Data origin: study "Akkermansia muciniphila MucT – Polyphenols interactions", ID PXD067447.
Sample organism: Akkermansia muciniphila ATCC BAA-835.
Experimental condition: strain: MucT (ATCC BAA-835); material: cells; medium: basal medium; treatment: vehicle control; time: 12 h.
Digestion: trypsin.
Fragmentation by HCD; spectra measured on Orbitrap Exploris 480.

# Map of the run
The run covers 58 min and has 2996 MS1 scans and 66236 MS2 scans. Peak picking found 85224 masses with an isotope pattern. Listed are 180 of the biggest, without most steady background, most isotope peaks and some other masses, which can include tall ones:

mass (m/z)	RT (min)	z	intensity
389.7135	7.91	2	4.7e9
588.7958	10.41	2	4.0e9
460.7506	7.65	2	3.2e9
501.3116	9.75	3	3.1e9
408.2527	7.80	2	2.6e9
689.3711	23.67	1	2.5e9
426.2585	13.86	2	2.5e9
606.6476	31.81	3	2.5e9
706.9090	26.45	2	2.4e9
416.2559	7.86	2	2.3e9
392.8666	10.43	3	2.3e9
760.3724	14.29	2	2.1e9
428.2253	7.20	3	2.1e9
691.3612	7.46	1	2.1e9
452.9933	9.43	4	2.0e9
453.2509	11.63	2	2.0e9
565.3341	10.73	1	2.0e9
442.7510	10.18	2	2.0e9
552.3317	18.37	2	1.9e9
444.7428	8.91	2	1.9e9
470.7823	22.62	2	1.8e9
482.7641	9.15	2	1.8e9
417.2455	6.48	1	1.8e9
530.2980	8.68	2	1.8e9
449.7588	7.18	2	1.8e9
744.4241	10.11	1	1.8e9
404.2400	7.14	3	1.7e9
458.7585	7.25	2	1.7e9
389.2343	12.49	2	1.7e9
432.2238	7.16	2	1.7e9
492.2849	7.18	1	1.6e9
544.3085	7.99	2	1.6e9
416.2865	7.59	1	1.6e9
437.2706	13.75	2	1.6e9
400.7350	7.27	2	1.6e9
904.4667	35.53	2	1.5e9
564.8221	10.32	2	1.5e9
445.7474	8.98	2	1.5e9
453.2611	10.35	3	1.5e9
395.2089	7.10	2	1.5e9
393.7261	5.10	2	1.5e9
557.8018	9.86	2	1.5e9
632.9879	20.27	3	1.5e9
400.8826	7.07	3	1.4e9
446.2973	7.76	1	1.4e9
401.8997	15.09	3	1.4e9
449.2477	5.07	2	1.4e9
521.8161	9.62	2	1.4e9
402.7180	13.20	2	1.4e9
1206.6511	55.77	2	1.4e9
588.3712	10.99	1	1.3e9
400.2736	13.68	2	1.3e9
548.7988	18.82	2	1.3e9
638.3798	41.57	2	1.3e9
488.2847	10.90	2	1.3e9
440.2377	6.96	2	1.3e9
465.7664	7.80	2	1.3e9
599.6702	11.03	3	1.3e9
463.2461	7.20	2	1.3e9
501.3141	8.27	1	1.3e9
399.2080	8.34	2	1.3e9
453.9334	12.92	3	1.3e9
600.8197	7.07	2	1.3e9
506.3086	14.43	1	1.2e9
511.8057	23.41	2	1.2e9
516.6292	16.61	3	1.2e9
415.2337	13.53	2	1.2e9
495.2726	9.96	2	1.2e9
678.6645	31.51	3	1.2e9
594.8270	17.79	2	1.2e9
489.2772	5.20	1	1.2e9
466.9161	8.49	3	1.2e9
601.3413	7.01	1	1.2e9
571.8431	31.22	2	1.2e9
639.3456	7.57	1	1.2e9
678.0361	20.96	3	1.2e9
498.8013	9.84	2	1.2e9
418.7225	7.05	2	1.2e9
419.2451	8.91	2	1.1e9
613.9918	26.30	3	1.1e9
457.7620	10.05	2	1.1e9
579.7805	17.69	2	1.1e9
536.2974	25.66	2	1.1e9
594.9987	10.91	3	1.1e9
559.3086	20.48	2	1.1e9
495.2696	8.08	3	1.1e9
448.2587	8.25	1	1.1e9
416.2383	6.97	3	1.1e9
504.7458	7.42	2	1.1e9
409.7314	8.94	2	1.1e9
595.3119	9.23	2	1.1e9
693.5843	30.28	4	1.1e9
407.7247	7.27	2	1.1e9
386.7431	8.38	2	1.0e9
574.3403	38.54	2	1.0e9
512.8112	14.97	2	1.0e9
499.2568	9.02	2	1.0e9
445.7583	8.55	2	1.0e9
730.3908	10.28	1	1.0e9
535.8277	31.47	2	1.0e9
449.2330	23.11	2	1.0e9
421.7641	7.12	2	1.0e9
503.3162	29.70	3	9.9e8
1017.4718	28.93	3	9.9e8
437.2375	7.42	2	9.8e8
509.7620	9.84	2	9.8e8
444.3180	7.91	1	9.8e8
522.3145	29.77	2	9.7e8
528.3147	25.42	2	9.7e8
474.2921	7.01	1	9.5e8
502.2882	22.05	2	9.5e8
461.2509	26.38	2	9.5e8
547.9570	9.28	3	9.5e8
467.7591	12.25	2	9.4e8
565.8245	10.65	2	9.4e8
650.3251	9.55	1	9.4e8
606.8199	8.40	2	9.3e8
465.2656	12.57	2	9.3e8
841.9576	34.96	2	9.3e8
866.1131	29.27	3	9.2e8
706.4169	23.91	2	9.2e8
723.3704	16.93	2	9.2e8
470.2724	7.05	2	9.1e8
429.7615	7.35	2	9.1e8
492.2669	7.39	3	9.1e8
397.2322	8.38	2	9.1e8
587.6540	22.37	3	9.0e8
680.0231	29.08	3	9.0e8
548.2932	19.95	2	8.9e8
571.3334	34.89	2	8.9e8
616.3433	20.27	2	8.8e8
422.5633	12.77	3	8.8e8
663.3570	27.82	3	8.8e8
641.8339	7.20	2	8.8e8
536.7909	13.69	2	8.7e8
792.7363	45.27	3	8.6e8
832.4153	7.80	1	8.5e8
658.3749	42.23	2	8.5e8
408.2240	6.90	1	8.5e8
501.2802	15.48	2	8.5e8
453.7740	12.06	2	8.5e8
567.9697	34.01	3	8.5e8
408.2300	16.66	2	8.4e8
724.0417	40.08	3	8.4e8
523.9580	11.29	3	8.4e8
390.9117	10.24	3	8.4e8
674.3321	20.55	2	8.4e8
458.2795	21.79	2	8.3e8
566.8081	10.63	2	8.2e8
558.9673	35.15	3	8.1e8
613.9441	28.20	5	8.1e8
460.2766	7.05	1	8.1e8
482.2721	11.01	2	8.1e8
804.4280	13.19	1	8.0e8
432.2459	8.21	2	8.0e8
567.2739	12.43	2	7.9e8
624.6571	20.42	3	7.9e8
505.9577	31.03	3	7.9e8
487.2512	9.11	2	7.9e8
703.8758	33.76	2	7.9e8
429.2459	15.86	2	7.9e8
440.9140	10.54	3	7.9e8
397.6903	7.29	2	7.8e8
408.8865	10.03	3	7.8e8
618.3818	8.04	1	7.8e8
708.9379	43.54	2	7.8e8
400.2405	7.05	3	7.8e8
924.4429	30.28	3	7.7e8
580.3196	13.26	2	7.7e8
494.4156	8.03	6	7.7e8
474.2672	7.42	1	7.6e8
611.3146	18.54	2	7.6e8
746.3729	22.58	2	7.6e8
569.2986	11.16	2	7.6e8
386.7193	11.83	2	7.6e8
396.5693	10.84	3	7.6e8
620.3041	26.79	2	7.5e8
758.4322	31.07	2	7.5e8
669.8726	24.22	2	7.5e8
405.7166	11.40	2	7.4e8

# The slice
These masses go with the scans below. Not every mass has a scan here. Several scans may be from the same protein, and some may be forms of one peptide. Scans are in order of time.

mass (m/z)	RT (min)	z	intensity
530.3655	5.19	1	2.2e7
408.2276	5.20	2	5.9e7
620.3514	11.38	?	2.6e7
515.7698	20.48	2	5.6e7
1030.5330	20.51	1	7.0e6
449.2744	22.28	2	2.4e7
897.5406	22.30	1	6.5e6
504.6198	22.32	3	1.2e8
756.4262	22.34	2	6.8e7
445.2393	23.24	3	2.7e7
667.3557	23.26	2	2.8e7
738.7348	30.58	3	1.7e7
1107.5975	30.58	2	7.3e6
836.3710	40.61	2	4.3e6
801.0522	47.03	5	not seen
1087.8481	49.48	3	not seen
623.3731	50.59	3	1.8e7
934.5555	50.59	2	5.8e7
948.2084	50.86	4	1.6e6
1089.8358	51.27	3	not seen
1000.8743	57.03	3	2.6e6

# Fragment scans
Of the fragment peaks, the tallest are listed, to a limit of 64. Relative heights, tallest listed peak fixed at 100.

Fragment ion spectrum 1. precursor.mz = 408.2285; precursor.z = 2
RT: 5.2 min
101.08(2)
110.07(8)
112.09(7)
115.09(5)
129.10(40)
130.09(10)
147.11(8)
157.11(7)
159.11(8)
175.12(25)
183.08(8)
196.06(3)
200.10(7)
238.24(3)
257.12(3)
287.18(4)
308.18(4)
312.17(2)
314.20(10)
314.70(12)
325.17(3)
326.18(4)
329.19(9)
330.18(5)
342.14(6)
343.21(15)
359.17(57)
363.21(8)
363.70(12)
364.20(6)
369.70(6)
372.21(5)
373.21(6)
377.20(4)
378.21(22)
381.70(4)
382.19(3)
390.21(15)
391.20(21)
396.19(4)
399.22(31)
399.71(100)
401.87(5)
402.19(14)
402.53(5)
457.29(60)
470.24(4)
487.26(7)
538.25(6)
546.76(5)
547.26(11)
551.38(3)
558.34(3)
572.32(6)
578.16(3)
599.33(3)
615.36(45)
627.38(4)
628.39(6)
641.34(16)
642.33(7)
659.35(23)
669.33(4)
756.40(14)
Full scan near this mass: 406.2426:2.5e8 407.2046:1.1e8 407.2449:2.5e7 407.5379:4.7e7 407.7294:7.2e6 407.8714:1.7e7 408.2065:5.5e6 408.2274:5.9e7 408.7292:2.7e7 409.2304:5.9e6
Rank 1: RSDKPGR (99%)
Protein: Twitching motility protein (Amuc_0166, B2ULW6)
Peak labels: 399.71 (prec-NH3(2+)) | 457.29 (y4) | 359.17 (b3) | 399.22 (prec-H2O(2+)) | 175.12 (y1) | 659.35 (y6) | 641.34 (b6) | 329.19 (y3) | 487.26 (b4) | 642.33 (y6-NH3) | 112.09 (imm R-NH3) | 157.11 (y1-H2O) | 572.32 (y5) | 342.14 (b3-NH3) | 330.18 (y6(2+)) | 470.24 (b4-NH3) | 312.17 (y3-NH3)

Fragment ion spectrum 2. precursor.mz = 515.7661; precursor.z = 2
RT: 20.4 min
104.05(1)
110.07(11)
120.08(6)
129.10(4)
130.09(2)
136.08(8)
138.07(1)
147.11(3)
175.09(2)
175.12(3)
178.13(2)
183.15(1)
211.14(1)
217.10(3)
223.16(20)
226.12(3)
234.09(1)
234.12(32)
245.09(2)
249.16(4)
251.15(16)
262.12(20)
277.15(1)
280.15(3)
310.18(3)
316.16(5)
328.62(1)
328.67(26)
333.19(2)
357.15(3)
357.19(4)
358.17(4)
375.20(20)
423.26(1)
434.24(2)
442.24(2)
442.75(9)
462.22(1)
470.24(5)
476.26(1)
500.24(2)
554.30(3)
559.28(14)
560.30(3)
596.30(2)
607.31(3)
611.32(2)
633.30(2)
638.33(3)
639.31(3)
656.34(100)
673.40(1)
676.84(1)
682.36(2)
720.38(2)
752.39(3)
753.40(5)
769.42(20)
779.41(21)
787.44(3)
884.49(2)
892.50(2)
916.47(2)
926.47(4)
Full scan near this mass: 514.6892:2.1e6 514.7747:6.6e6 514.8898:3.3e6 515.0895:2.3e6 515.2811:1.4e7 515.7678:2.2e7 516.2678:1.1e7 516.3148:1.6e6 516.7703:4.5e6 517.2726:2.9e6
Rank 1: NFLPPESAR (90%)
Protein: Twitching motility protein (Amuc_0166, B2ULW6)
Peak labels: 656.34 (y6) | 234.12 (a2) | 328.67 (y6(2+)) | 769.42 (y7) | 262.12 (b2) | 375.20 (b3) | 559.28 (y5) | 120.08 (imm F) | 316.16 (y3-NH3) | 358.17 (b3-NH3) | 357.19 (b3-H2O) | 639.31 (y6-NH3) | 175.12 (y1) | 280.15 (y5(2+)) | 752.39 (y7-NH3) | 638.33 (y6-H2O) | 333.19 (y3) | 245.09 (b2-NH3) | 183.15 (int(LP-CO)) | 211.14 (int(LP))
Probable second peptide in the scan: HLPQMLYK [z=2] - 147.11 (y1) | 251.15 (b2) | 310.18 (y2) | 423.26 (y3) | 476.26 (b4) | 554.30 (y4) | 607.31 (b5) | 682.36 (y5) | 720.38 (b6) | 779.41 (y6) | 892.50 (y7)

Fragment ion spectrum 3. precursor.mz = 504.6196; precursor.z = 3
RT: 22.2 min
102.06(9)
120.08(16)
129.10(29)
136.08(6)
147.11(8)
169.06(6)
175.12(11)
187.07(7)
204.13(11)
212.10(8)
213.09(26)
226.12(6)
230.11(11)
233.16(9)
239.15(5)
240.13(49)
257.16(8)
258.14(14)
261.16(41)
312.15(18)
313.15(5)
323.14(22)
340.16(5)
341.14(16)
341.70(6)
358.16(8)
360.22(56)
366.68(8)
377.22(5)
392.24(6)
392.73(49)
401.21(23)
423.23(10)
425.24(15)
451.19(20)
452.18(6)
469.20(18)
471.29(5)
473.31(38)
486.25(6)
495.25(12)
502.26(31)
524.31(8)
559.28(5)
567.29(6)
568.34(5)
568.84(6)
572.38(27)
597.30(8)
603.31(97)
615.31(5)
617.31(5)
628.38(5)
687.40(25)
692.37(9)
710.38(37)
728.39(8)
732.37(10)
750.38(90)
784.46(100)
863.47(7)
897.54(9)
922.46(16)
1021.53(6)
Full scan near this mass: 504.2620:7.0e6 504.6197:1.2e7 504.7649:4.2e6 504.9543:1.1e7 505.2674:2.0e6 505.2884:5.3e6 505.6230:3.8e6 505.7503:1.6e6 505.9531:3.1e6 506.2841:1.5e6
Rank 1: EGATQKIPDVIVGGK (99%)
Protein: Twitching motility protein (Amuc_0166, B2ULW6)
Peak labels: 784.46 (y8) | 360.22 (y4) | 392.73 (y8(2+)) | 261.16 (y3) | 473.31 (y5) | 710.38 (b7-H2O) | 129.10 (y1-H2O) | 572.38 (y6) | 213.09 (int(PD)) | 687.40 (y7) | 469.20 (b5-H2O) | 312.15 (int(PDV)) | 922.46 (b9-H2O) | 341.14 (b4-H2O) | 425.24 (int(IPDV)) | 230.11 (a3) | 204.13 (y2) | 102.06 (a1) | 897.54 (y9) | 728.39 (b7) | 257.16 (int(QK)) | 147.11 (y1) | 597.30 (b6-H2O) | 187.07 (b2) | 1021.53 (b10-H2O) | 169.06 (b2-H2O) | 568.84 (y11-NH3(2+)) | 615.31 (b6) | 471.29 (int(TQKI))

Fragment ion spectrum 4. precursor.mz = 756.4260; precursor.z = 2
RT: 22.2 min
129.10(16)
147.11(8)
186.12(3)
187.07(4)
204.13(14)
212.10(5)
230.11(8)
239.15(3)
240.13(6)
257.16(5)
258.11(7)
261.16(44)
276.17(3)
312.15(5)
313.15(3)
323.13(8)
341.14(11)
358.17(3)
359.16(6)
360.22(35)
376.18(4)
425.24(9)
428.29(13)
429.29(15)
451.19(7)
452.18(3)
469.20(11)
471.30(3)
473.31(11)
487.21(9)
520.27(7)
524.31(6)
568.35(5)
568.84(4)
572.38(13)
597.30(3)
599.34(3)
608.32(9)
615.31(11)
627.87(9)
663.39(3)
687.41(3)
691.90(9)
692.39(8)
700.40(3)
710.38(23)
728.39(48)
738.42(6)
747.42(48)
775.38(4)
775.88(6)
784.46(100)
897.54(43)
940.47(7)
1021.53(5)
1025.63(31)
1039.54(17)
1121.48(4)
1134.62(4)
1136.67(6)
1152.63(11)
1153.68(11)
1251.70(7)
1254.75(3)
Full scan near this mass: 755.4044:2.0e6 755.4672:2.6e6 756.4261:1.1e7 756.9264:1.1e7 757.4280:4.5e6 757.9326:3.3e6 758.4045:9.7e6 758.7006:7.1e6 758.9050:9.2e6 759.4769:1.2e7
Same neutral mass as scan 3, in a different charge state and at about the same time. Shared peaks include scan 3's y2, y3, y4, y5, y6, y7, y8 and y9.
Rank 1: EGATQKIPDVIVGGK (99%)
Protein: Twitching motility protein (Amuc_0166, B2ULW6)
Peak labels: 784.46 (y8) | 747.42 (prec-H2O(2+)) | 728.39 (b7) | 261.16 (y3) | 897.54 (y9) | 360.22 (y4) | 1025.63 (y10) | 710.38 (b7-H2O) | 1039.54 (b10) | 129.10 (y1-H2O) | 204.13 (y2) | 572.38 (y6) | 615.31 (b6) | 1152.63 (b11) | 469.20 (b5-H2O) | 341.14 (b4-H2O) | 473.31 (y5) | 487.21 (b5) | 627.87 (y12(2+)) | 691.90 (y14(2+)) | 425.24 (int(IPDV)) | 230.11 (a3) | 147.11 (y1) | 520.27 (b10(2+)) | 258.11 (b3) | 940.47 (b9) | 1251.70 (b12) | 524.31 (int(PDVIV)) | 359.16 (b4) | 1136.67 (y11-NH3) | 312.15 (int(PDV)) | 1021.53 (b10-H2O) | 257.16 (int(QK)) | 568.35 (y11-H2O(2+)) | 568.84 (y11-NH3(2+)) | 1134.62 (b11-H2O) | 187.07 (b2) | 700.40 (a7) | 471.30 (int(TQKI)) | 597.30 (b6-H2O) | 663.39 (y13(2+)) | 358.17 (int(GATQ)) | 186.12 (y2-H2O) | 687.41 (y7)

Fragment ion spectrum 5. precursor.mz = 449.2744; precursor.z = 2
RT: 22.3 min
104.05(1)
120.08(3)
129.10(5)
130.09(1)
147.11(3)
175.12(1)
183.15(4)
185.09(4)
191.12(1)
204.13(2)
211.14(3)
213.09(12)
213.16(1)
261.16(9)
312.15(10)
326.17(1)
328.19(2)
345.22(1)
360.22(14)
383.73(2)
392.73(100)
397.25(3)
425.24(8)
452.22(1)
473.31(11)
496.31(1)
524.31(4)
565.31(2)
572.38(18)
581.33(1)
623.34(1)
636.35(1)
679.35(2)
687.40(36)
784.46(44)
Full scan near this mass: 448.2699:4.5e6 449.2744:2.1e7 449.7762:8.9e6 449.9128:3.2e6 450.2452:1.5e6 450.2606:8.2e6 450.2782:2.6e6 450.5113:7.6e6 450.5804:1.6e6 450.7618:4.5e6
Relative to scan 3, this peptide measures about 614.30 Da lighter. Shared peaks include that scan's y2, y3, y4, y5, y6, y7, y8 and y8(2+).
Rank 1: IPDVIVGGK (99%)
Protein: Twitching motility protein (Amuc_0166, B2ULW6)
Peak labels: 392.73 (y8(2+)) | 784.46 (y8) | 687.40 (y7) | 572.38 (y6) | 360.22 (y4) | 213.09 (int(PD)) | 473.31 (y5) | 312.15 (int(PDV)) | 261.16 (y3) | 425.24 (b4) | 129.10 (y1-H2O) | 524.31 (int(PDVIV)) | 183.15 (a2) | 185.09 (int(PD-CO)) | 397.25 (a4) | 211.14 (b2) | 147.11 (y1) | 204.13 (y2) | 328.19 (int(DVI)) | 383.73 (y8-H2O(2+)) | 326.17 (b3) | 581.33 (int(PDVIVG)) | 130.09 (y1-NH3) | 213.16 (int(VI))

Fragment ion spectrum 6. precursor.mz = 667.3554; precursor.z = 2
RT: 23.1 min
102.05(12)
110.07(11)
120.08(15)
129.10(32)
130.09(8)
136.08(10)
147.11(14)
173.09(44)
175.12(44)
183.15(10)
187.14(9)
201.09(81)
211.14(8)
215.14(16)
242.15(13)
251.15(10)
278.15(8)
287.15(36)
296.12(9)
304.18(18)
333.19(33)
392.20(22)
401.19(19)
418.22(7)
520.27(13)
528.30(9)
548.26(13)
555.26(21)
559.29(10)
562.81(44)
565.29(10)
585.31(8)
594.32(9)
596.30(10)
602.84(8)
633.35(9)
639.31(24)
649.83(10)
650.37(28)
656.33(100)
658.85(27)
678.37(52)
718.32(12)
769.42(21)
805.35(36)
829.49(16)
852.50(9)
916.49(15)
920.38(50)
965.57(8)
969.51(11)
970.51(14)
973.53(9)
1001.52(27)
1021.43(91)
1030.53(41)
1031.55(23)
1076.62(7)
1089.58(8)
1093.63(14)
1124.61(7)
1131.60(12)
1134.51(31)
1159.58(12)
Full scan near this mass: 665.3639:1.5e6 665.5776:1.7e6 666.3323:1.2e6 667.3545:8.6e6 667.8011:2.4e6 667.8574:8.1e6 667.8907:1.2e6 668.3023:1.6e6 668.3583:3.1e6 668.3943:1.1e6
Against scan 2, the neutral mass is about 303.18 Da heavier. The peaks in common include scan 2's y1, y3, y5, y6 and y7. Shifted by that mass: that scan's b2 to 565.29 (b4 here), b3 to 678.37 (b5 here).
Rank 1: FRNFLPPESAR (99%)
Protein: Twitching motility protein (Amuc_0166, B2ULW6)
Peak labels: 656.33 (y6) | 678.37 (b5) | 175.12 (y1) | 1030.53 (y9) | 287.15 (b2-NH3) | 333.19 (y3) | 1001.52 (b8) | 639.31 (y6-NH3) | 769.42 (y7) | 401.19 (b3-NH3) | 304.18 (b2) | 916.49 (y8) | 120.08 (imm F) | 548.26 (b4-NH3) | 1131.60 (a10) | 102.05 (imm E) | 1159.58 (b10) | 559.29 (y5) | 565.29 (b4) | 973.53 (a8) | 585.31 (y10-NH3(2+)) | 418.22 (b3)

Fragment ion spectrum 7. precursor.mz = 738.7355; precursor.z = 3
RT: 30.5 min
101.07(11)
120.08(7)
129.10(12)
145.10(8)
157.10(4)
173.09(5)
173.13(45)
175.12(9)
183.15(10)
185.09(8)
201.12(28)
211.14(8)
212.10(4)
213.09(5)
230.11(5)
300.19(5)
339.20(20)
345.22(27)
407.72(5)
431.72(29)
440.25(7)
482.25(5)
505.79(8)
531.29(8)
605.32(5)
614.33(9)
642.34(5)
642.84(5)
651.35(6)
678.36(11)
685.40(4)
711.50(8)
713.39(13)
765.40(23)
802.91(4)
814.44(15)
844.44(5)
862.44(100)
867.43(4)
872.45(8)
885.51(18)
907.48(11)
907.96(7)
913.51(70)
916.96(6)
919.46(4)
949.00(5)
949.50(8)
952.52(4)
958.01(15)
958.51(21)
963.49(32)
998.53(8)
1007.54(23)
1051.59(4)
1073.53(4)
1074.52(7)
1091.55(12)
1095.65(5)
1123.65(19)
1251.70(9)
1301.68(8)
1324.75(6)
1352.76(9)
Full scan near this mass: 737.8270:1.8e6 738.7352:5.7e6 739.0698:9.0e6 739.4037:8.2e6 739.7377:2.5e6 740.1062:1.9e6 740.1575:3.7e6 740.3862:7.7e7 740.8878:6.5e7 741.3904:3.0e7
Rank 1: SIVTQREVPLQTPSFADGLR (99%)
Protein: Twitching motility protein (Amuc_0166, B2ULW6)
Peak labels: 862.44 (y8) | 913.51 (b8) | 173.13 (a2) | 963.49 (y9) | 431.72 (y8(2+)) | 201.12 (b2) | 345.22 (y3) | 1007.54 (y18(2+)) | 765.40 (y7) | 958.51 (y17(2+) iso1) | 339.20 (int(PLQ)) | 1123.65 (b10) | 885.51 (a8) | 958.01 (y17(2+)) | 814.44 (b7) | 1091.55 (y10) | 101.07 (imm Q) | 678.36 (y6) | 907.48 (y16(2+)) | 183.15 (int(PL-CO)) | 1352.76 (b12) | 1251.70 (b11) | 175.12 (y1) | 531.29 (y5) | 505.79 (b9(2+)) | 211.14 (int(PL)) | 998.53 (y18-H2O(2+)) | 185.09 (int(PS)) | 1301.68 (y12) | 949.50 (y17-NH3(2+)) | 440.25 (int(PLQT)) | 120.08 (imm F) | 1074.52 (y10-NH3) | 651.35 (y12(2+)) | 300.19 (b3) | 642.84 (y12-H2O(2+) iso1) | 1095.65 (a10) | 482.25 (y9(2+)) | 407.72 (b7(2+)) | 949.00 (y17-H2O(2+)) | 230.11 (int(TQ)) | 642.34 (y12-H2O(2+)) | 844.44 (y8-H2O) | 685.40 (b6) | 1073.53 (y10-H2O) | 212.10 (int(TQ-H2O)) | 157.10 (int(PS-CO))

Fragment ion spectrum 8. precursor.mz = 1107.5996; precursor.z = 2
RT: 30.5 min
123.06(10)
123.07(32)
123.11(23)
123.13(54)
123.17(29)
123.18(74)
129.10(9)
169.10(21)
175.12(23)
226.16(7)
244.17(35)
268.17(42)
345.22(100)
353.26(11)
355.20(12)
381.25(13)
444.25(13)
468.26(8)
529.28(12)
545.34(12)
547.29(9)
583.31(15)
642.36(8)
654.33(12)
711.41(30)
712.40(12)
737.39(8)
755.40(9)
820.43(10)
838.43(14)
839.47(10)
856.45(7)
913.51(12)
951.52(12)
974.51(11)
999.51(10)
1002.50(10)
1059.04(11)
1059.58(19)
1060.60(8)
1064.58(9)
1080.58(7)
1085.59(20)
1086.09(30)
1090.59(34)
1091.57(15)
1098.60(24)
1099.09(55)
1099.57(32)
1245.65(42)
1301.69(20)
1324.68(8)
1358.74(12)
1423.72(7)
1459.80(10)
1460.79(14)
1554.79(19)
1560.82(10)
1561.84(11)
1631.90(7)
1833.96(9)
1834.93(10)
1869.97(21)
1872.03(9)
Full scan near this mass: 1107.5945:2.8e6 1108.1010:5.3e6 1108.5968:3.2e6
Same neutral mass as scan 7, in a different charge state and at about the same time. Recurring here: scan 7's b8, y1, y3 and y12.
Rank 1: SIVTQREVPLQTPSFADGLR (60%); else something unlisted (40%)
Protein: Twitching motility protein (Amuc_0166, B2ULW6), if the peptide is right
Peak labels: 345.22 (y3) | 1099.09 (prec-NH3(2+)) | 1098.60 (prec-H2O(2+)) | 175.12 (y1) | 1869.97 (b17) | 1301.69 (y12) | 913.51 (b8)

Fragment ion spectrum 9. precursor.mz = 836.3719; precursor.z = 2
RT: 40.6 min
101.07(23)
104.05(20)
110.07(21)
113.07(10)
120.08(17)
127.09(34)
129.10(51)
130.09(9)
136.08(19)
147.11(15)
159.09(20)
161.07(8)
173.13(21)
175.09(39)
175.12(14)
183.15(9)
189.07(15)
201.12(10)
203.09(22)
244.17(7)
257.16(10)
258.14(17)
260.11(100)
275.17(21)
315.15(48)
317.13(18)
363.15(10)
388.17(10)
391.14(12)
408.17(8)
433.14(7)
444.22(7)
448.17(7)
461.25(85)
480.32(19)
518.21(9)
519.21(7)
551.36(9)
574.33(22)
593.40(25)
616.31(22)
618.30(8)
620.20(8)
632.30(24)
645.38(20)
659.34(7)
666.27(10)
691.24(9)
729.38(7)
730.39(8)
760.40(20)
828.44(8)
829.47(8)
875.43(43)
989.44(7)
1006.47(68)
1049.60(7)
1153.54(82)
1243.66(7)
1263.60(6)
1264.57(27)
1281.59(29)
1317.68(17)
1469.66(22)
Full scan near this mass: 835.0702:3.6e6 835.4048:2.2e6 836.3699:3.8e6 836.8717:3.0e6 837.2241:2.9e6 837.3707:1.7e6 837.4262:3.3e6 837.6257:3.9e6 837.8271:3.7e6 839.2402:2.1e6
Rank 1: AMGMQFMDDAIWQK (99%)
Protein: Twitching motility protein (Amuc_0166, B2ULW6)
Peak labels: 260.11 (b3) | 461.25 (y3) | 1153.54 (y9) | 1006.47 (y8) | 129.10 (y1-H2O) | 315.15 (int(WQ)) | 875.43 (y7) | 175.09 (a2) | 1281.59 (y10) | 1264.57 (y10-NH3) | 632.30 (y10-H2O(2+)) | 101.07 (imm Q) | 574.33 (y4) | 203.09 (b2) | 1469.66 (y12) | 275.17 (y2) | 645.38 (y5) | 104.05 (imm M) | 760.40 (y6) | 159.09 (imm W) | 317.13 (int(GMQ)) | 120.08 (imm F) | 258.14 (y2-NH3) | 189.07 (int(MG)) | 147.11 (y1) | 391.14 (b4) | 257.16 (y2-H2O) | 363.15 (a4) | 666.27 (b6) | 130.09 (y1-NH3) | 161.07 (int(MG-CO)) | 433.14 (int(MDDA)) | 444.22 (y3-NH3) | 519.21 (b5) | 448.17 (int(MGMQ)) | 989.44 (y8-NH3)

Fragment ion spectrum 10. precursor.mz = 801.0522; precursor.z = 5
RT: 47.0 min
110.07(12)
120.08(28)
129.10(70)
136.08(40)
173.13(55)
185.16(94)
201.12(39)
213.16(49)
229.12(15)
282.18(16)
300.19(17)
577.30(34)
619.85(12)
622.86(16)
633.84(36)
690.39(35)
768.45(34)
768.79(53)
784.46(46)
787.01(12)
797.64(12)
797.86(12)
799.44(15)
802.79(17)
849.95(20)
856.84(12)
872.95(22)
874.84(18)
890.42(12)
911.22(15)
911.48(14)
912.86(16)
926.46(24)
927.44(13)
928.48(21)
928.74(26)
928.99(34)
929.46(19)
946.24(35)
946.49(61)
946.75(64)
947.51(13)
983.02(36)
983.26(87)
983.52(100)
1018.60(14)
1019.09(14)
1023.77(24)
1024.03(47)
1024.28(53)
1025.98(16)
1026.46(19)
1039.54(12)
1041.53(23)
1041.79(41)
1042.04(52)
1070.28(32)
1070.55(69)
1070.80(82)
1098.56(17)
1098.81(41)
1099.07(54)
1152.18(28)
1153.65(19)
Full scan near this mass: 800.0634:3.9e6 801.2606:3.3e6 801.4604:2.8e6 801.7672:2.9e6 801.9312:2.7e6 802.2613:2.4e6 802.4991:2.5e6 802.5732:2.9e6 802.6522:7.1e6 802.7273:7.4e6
Rank 1: SDKPGRVAVNEILFATPAVAAIIREGATQKIPDVIVGGK (60%); else something unlisted (40%)
Protein: Twitching motility protein (Amuc_0166, B2ULW6), if the peptide is right
Peak labels: 129.10 (y1-H2O) | 768.79 (y23(3+) iso1) | 784.46 (y8) | 633.84 (b12(2+)) | 690.39 (b13(2+)) | 577.30 (b11(2+)) | 768.45 (y23(3+)) | 1152.18 (y23(2+)) | 120.08 (imm F) | 874.84 (y26(3+)) | 799.44 (b15(2+)) | 1018.60 (y20(2+)) | 797.64 (prec-NH3(5+))

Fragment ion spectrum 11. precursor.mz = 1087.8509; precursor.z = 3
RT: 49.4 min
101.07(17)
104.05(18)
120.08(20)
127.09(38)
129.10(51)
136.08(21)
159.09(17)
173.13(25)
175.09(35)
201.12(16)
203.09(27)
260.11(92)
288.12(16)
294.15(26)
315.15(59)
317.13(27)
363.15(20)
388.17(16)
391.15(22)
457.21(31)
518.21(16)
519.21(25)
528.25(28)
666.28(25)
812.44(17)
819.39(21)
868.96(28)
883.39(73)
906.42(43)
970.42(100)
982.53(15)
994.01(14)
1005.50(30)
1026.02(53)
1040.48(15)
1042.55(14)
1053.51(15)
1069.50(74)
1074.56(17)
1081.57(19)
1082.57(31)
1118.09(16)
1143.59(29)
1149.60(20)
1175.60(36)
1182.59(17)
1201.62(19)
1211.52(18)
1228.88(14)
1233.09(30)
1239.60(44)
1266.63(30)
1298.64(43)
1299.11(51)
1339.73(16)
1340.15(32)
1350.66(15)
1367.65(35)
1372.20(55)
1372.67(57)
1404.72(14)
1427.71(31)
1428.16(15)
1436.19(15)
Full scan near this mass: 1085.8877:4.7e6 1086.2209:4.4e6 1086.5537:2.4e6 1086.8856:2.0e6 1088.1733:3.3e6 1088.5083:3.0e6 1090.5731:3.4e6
Compared with scan 9, this peptide measures about 1589.80 Da heavier. The peaks in common include that scan's b2, b3, b4, b5 and b6.
Rank 1: AMGMQFMDDAIWQKLQQGIVSPEEAYM[+15.9949]K (90%)
Protein: Twitching motility protein (Amuc_0166, B2ULW6)
Peak labels: 970.42 (y8) | 260.11 (b3) | 1069.50 (y9) | 883.39 (y7) | 315.15 (int(WQ)) | 1026.02 (y17(2+)) | 129.10 (y1-H2O) | 1239.60 (y11) | 1298.64 (y22(2+)) | 906.42 (y8-CH4SO) | 1175.60 (y20(2+)) | 175.09 (a2) | 1367.65 (y12) | 1082.57 (y18(2+)) | 457.21 (y3) | 1266.63 (y22-CH4SO(2+)) | 1233.09 (y21(2+)) | 868.96 (y15(2+)) | 528.25 (y4) | 203.09 (b2) | 317.13 (int(GMQ)) | 294.15 (y2) | 519.21 (b5) | 666.28 (b6) | 391.15 (b4) | 819.39 (y7-CH4SO) | 136.08 (imm Y) | 120.08 (imm F) | 363.15 (a4) | 104.05 (imm M) | 101.07 (imm Q) | 1182.59 (y10) | 159.09 (imm W) | 1118.09 (y19(2+)) | 1436.19 (y24(2+)) | 1040.48 (b18(2+))

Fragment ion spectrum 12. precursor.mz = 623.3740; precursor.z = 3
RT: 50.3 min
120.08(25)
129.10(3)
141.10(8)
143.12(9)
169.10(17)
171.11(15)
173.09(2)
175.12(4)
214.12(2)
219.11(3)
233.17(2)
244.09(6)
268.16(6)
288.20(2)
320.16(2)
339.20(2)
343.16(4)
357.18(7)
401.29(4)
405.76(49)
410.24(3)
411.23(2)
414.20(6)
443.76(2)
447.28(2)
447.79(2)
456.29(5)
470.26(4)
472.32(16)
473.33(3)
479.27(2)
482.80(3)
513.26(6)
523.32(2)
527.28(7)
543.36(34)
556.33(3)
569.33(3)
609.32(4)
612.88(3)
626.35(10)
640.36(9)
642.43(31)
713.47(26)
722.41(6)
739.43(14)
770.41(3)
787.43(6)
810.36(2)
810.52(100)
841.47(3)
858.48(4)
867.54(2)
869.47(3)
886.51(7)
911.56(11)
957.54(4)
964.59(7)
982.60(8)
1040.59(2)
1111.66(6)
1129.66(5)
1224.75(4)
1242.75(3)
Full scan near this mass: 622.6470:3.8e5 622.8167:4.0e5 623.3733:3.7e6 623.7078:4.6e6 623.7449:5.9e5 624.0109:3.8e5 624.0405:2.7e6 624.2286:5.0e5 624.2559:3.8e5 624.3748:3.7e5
Rank 1: VAVNEILFATPAVAAIIR (99%)
Protein: Twitching motility protein (Amuc_0166, B2ULW6)
Peak labels: 810.52 (y8) | 405.76 (y8(2+)) | 543.36 (y5) | 642.43 (y6) | 713.47 (y7) | 120.08 (imm F) | 169.10 (int(PA)) | 472.32 (y4) | 171.11 (b2) | 739.43 (b7) | 911.56 (y9) | 626.35 (b6) | 143.12 (a2) | 982.60 (y10) | 141.10 (int(PA-CO)) | 357.18 (int(NEI)) | 886.51 (b8) | 964.59 (y10-H2O) | 513.26 (b5) | 268.16 (int(PAV)) | 414.20 (int(AVNE)) | 1111.66 (y11-H2O) | 722.41 (b7-NH3) | 244.09 (int(NE)) | 1129.66 (y11) | 456.29 (y9(2+)) | 470.26 (int(NEIL)) | 175.12 (y1) | 957.54 (b9) | 343.16 (int(VNE)) | 1224.75 (y12-H2O) | 401.29 (y3) | 609.32 (b6-NH3) | 219.11 (int(FA)) | 556.33 (y11-H2O(2+)) | 612.88 (y12-H2O(2+)) | 869.47 (b8-NH3) | 482.80 (y10-H2O(2+)) | 1242.75 (y12) | 339.20 (int(PAVA)) | 214.12 (int(VN)) | 447.79 (y9-H2O(2+) iso1) | 447.28 (y9-H2O(2+)) | 173.09 (int(AT)) | 288.20 (y2)

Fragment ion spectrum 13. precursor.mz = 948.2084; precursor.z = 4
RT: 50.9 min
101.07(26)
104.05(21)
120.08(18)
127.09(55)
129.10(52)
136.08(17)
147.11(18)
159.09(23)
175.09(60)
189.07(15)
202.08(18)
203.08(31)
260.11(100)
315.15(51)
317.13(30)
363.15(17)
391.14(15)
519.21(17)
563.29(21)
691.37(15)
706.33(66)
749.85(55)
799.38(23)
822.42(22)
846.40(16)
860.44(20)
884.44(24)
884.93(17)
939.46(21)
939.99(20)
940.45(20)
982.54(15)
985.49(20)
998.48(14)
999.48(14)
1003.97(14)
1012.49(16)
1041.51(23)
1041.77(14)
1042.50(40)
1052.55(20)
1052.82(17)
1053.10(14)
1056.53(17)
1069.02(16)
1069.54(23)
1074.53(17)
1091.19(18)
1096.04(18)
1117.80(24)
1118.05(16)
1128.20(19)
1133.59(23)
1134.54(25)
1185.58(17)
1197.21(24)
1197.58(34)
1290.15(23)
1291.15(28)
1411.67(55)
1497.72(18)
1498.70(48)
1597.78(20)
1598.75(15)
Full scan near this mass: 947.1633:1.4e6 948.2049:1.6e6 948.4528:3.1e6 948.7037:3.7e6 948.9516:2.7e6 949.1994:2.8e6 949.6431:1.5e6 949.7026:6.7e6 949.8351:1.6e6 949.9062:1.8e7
Rank 1: AMGMQFMDDAIWQKLQQGIVSPEEAYMKC[+71.0371]IEK (40%); else something unlisted (60%)
Protein: Twitching motility protein (Amuc_0166, B2ULW6), if the peptide is right
Peak labels: 260.11 (b3) | 706.33 (y11(2+)) | 175.09 (a2) | 1411.67 (y11) | 749.85 (y12(2+)) | 129.10 (y1-H2O) | 315.15 (int(WQ)) | 1498.70 (y12) | 203.08 (b2) | 317.13 (int(GMQ)) | 101.07 (imm Q) | 884.44 (y15(2+)) | 799.38 (y13(2+)) | 1290.15 (y21(2+)) | 159.09 (imm W) | 822.42 (y6) | 563.29 (y4) | 104.05 (imm M) | 939.46 (y16-H2O(2+)) | 985.49 (y7) | 860.44 (y21(3+)) | 1597.78 (y13) | 1091.19 (y27(3+)) | 147.11 (y1) | 120.08 (imm F) | 136.08 (imm Y) | 519.21 (b5) | 363.15 (a4) | 1185.58 (y9) | 1056.53 (y8) | 1069.02 (y18(2+)) | 1012.49 (y17(2+)) | 189.07 (int(MG)) | 691.37 (y5) | 391.14 (b4) | 1003.97 (y17-NH3(2+)) | 998.48 (y25(3+))

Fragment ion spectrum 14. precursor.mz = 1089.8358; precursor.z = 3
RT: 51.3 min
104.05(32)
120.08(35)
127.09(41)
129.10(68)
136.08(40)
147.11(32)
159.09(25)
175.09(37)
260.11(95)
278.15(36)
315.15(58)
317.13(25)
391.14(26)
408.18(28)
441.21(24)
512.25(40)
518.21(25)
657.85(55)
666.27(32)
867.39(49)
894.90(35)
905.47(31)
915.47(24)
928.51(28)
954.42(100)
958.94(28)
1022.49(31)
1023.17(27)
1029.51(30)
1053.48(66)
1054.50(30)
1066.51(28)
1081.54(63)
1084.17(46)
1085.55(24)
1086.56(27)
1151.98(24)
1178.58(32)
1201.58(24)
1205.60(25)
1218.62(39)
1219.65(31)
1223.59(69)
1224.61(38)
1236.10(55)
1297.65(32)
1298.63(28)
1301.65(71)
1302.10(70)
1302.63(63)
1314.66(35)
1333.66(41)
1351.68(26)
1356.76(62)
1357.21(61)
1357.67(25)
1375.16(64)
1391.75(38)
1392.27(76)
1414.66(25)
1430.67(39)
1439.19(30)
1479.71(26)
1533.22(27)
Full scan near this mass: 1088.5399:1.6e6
Compared with scan 11, this peptide measures about 5.95 Da heavier. The peaks in common include that scan's b3, b4 and b6. Moved by the same mass, divided by the ion's charge: that scan's y20(2+) to 1178.58, y21(2+) to 1236.10, y24(2+) to 1439.19.
Rank 1: AMGMQFMDDAIWQKLQQGIVSPEEAYMK, carrying a sodium ion in place of a proton (+21.982 Da) at an undetermined site (90%)
Protein: Twitching motility protein (Amuc_0166, B2ULW6)
Peak labels: 954.42 (y8) | 260.11 (b3) | 1223.59 (y11) | 129.10 (y1-H2O) | 1053.48 (y9) | 1375.16 (y23(2+)) | 315.15 (int(WQ)) | 1236.10 (y21(2+)) | 867.39 (y7) | 1084.17 (prec-NH3(3+)) | 1333.66 (y12-H2O) | 512.25 (y4) | 136.08 (imm Y) | 1430.67 (y24-NH3(2+)) | 175.09 (a2) | 278.15 (y2) | 894.90 (b15(2+)) | 120.08 (imm F) | 147.11 (y1) | 104.05 (imm M) | 1178.58 (y20(2+)) | 666.27 (b6) | 1439.19 (y24(2+)) | 958.94 (b16(2+)) | 1533.22 (y26(2+)) | 1479.71 (y13) | 391.14 (b4) | 1351.68 (y12) | 159.09 (imm W) | 317.13 (int(GMQ)) | 1205.60 (y11-H2O) | 441.21 (y3)

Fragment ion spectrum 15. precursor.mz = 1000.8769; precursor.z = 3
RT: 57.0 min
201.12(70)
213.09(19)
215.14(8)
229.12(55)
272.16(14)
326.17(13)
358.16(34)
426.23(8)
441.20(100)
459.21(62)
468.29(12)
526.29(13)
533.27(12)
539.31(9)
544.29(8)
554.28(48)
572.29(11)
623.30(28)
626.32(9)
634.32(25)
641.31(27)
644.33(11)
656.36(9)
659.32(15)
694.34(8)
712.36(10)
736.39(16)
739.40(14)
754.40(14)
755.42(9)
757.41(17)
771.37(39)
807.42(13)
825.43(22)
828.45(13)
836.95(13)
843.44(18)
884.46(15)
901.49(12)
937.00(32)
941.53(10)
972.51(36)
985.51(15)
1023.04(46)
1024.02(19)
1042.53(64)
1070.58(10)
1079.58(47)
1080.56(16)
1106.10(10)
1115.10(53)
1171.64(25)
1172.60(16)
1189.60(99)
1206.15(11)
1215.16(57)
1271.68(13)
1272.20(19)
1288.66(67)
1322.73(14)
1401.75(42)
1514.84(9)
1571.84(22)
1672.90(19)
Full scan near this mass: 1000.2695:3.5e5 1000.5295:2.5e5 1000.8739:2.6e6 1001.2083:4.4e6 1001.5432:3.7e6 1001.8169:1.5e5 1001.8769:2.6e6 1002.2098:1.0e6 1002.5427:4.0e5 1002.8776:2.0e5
Rank 1: DLETISLALTAAETGLLVFGTLHTNNASK (90%)
Protein: Twitching motility protein (Amuc_0166, B2ULW6)
Peak labels: 441.20 (b4-H2O) | 1189.60 (y11) | 201.12 (a2) | 1288.66 (y12) | 1042.53 (y10) | 459.21 (b4) | 1215.16 (y24(2+)) | 229.12 (b2) | 1115.10 (y22(2+)) | 554.28 (b5-H2O) | 1079.58 (y21(2+)) | 1023.04 (y20(2+)) | 1401.75 (y13) | 771.37 (y7) | 972.51 (y19(2+)) | 358.16 (b3) | 937.00 (y18(2+)) | 641.31 (b6-H2O) | 1171.64 (y23(2+)) | 634.32 (y6) | 825.43 (b8-H2O) | 1571.84 (y15) | 1672.90 (y16) | 843.44 (b8) | 659.32 (b6) | 985.51 (y9) | 884.46 (y8) | 272.16 (int(SLA)) | 754.40 (b7-H2O) | 836.95 (y16(2+)) | 828.45 (y16-NH3(2+)) | 1271.68 (y25(2+)) | 901.49 (y17(2+)) | 533.27 (y5) | 1206.15 (y24-H2O(2+)) | 572.29 (b5) | 1070.58 (y21-H2O(2+)) | 1106.10 (y22-H2O(2+)) | 1514.84 (y14) | 215.14 (int(TI)) | 544.29 (a5)

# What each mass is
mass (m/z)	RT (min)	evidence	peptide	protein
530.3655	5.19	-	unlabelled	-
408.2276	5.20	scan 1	RSDKPGR	Twitching motility protein (B2ULW6)
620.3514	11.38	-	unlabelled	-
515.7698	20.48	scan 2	NFLPPESAR	Twitching motility protein (B2ULW6)
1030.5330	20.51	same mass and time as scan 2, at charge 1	NFLPPESAR	Twitching motility protein (B2ULW6)
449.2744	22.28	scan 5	IPDVIVGGK	Twitching motility protein (B2ULW6)
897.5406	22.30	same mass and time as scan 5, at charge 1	IPDVIVGGK	Twitching motility protein (B2ULW6)
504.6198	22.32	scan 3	EGATQKIPDVIVGGK	Twitching motility protein (B2ULW6)
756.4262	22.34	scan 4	EGATQKIPDVIVGGK	Twitching motility protein (B2ULW6)
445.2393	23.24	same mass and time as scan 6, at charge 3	FRNFLPPESAR	Twitching motility protein (B2ULW6)
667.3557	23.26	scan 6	FRNFLPPESAR	Twitching motility protein (B2ULW6)
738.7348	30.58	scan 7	SIVTQREVPLQTPSFADGLR	Twitching motility protein (B2ULW6)
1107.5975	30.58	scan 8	SIVTQREVPLQTPSFADGLR (uncertain)	Twitching motility protein (B2ULW6), if the peptide is right
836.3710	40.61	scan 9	AMGMQFMDDAIWQK	Twitching motility protein (B2ULW6)
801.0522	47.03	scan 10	SDKPGRVAVNEILFATPAVAAIIREGATQKIPDVIVGGK (uncertain)	Twitching motility protein (B2ULW6), if the peptide is right
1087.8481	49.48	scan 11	AMGMQFMDDAIWQKLQQGIVSPEEAYM[+15.9949]K	Twitching motility protein (B2ULW6)
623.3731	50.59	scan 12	VAVNEILFATPAVAAIIR	Twitching motility protein (B2ULW6)
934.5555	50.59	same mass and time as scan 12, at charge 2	VAVNEILFATPAVAAIIR	Twitching motility protein (B2ULW6)
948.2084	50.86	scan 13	AMGMQFMDDAIWQKLQQGIVSPEEAYMKC[+71.0371]IEK (only a guess)	Twitching motility protein (B2ULW6), if the peptide is right
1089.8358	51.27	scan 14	AMGMQFMDDAIWQKLQQGIVSPEEAYMK plus a sodium ion in place of a proton (+21.982 Da), site not determined	Twitching motility protein (B2ULW6)
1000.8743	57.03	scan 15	DLETISLALTAAETGLLVFGTLHTNNASK	Twitching motility protein (B2ULW6)

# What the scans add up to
- Scans 1, 2, 3, 4, 5, 6, 7, 9, 11, 12, 14 and 15: 10 peptides of Twitching motility protein (Amuc_0166, B2ULW6). These scans cover residues 172-191, 208-236, 272-339 and 346-356 of its 364 residues. Scans 8, 10 and 13 may belong here too.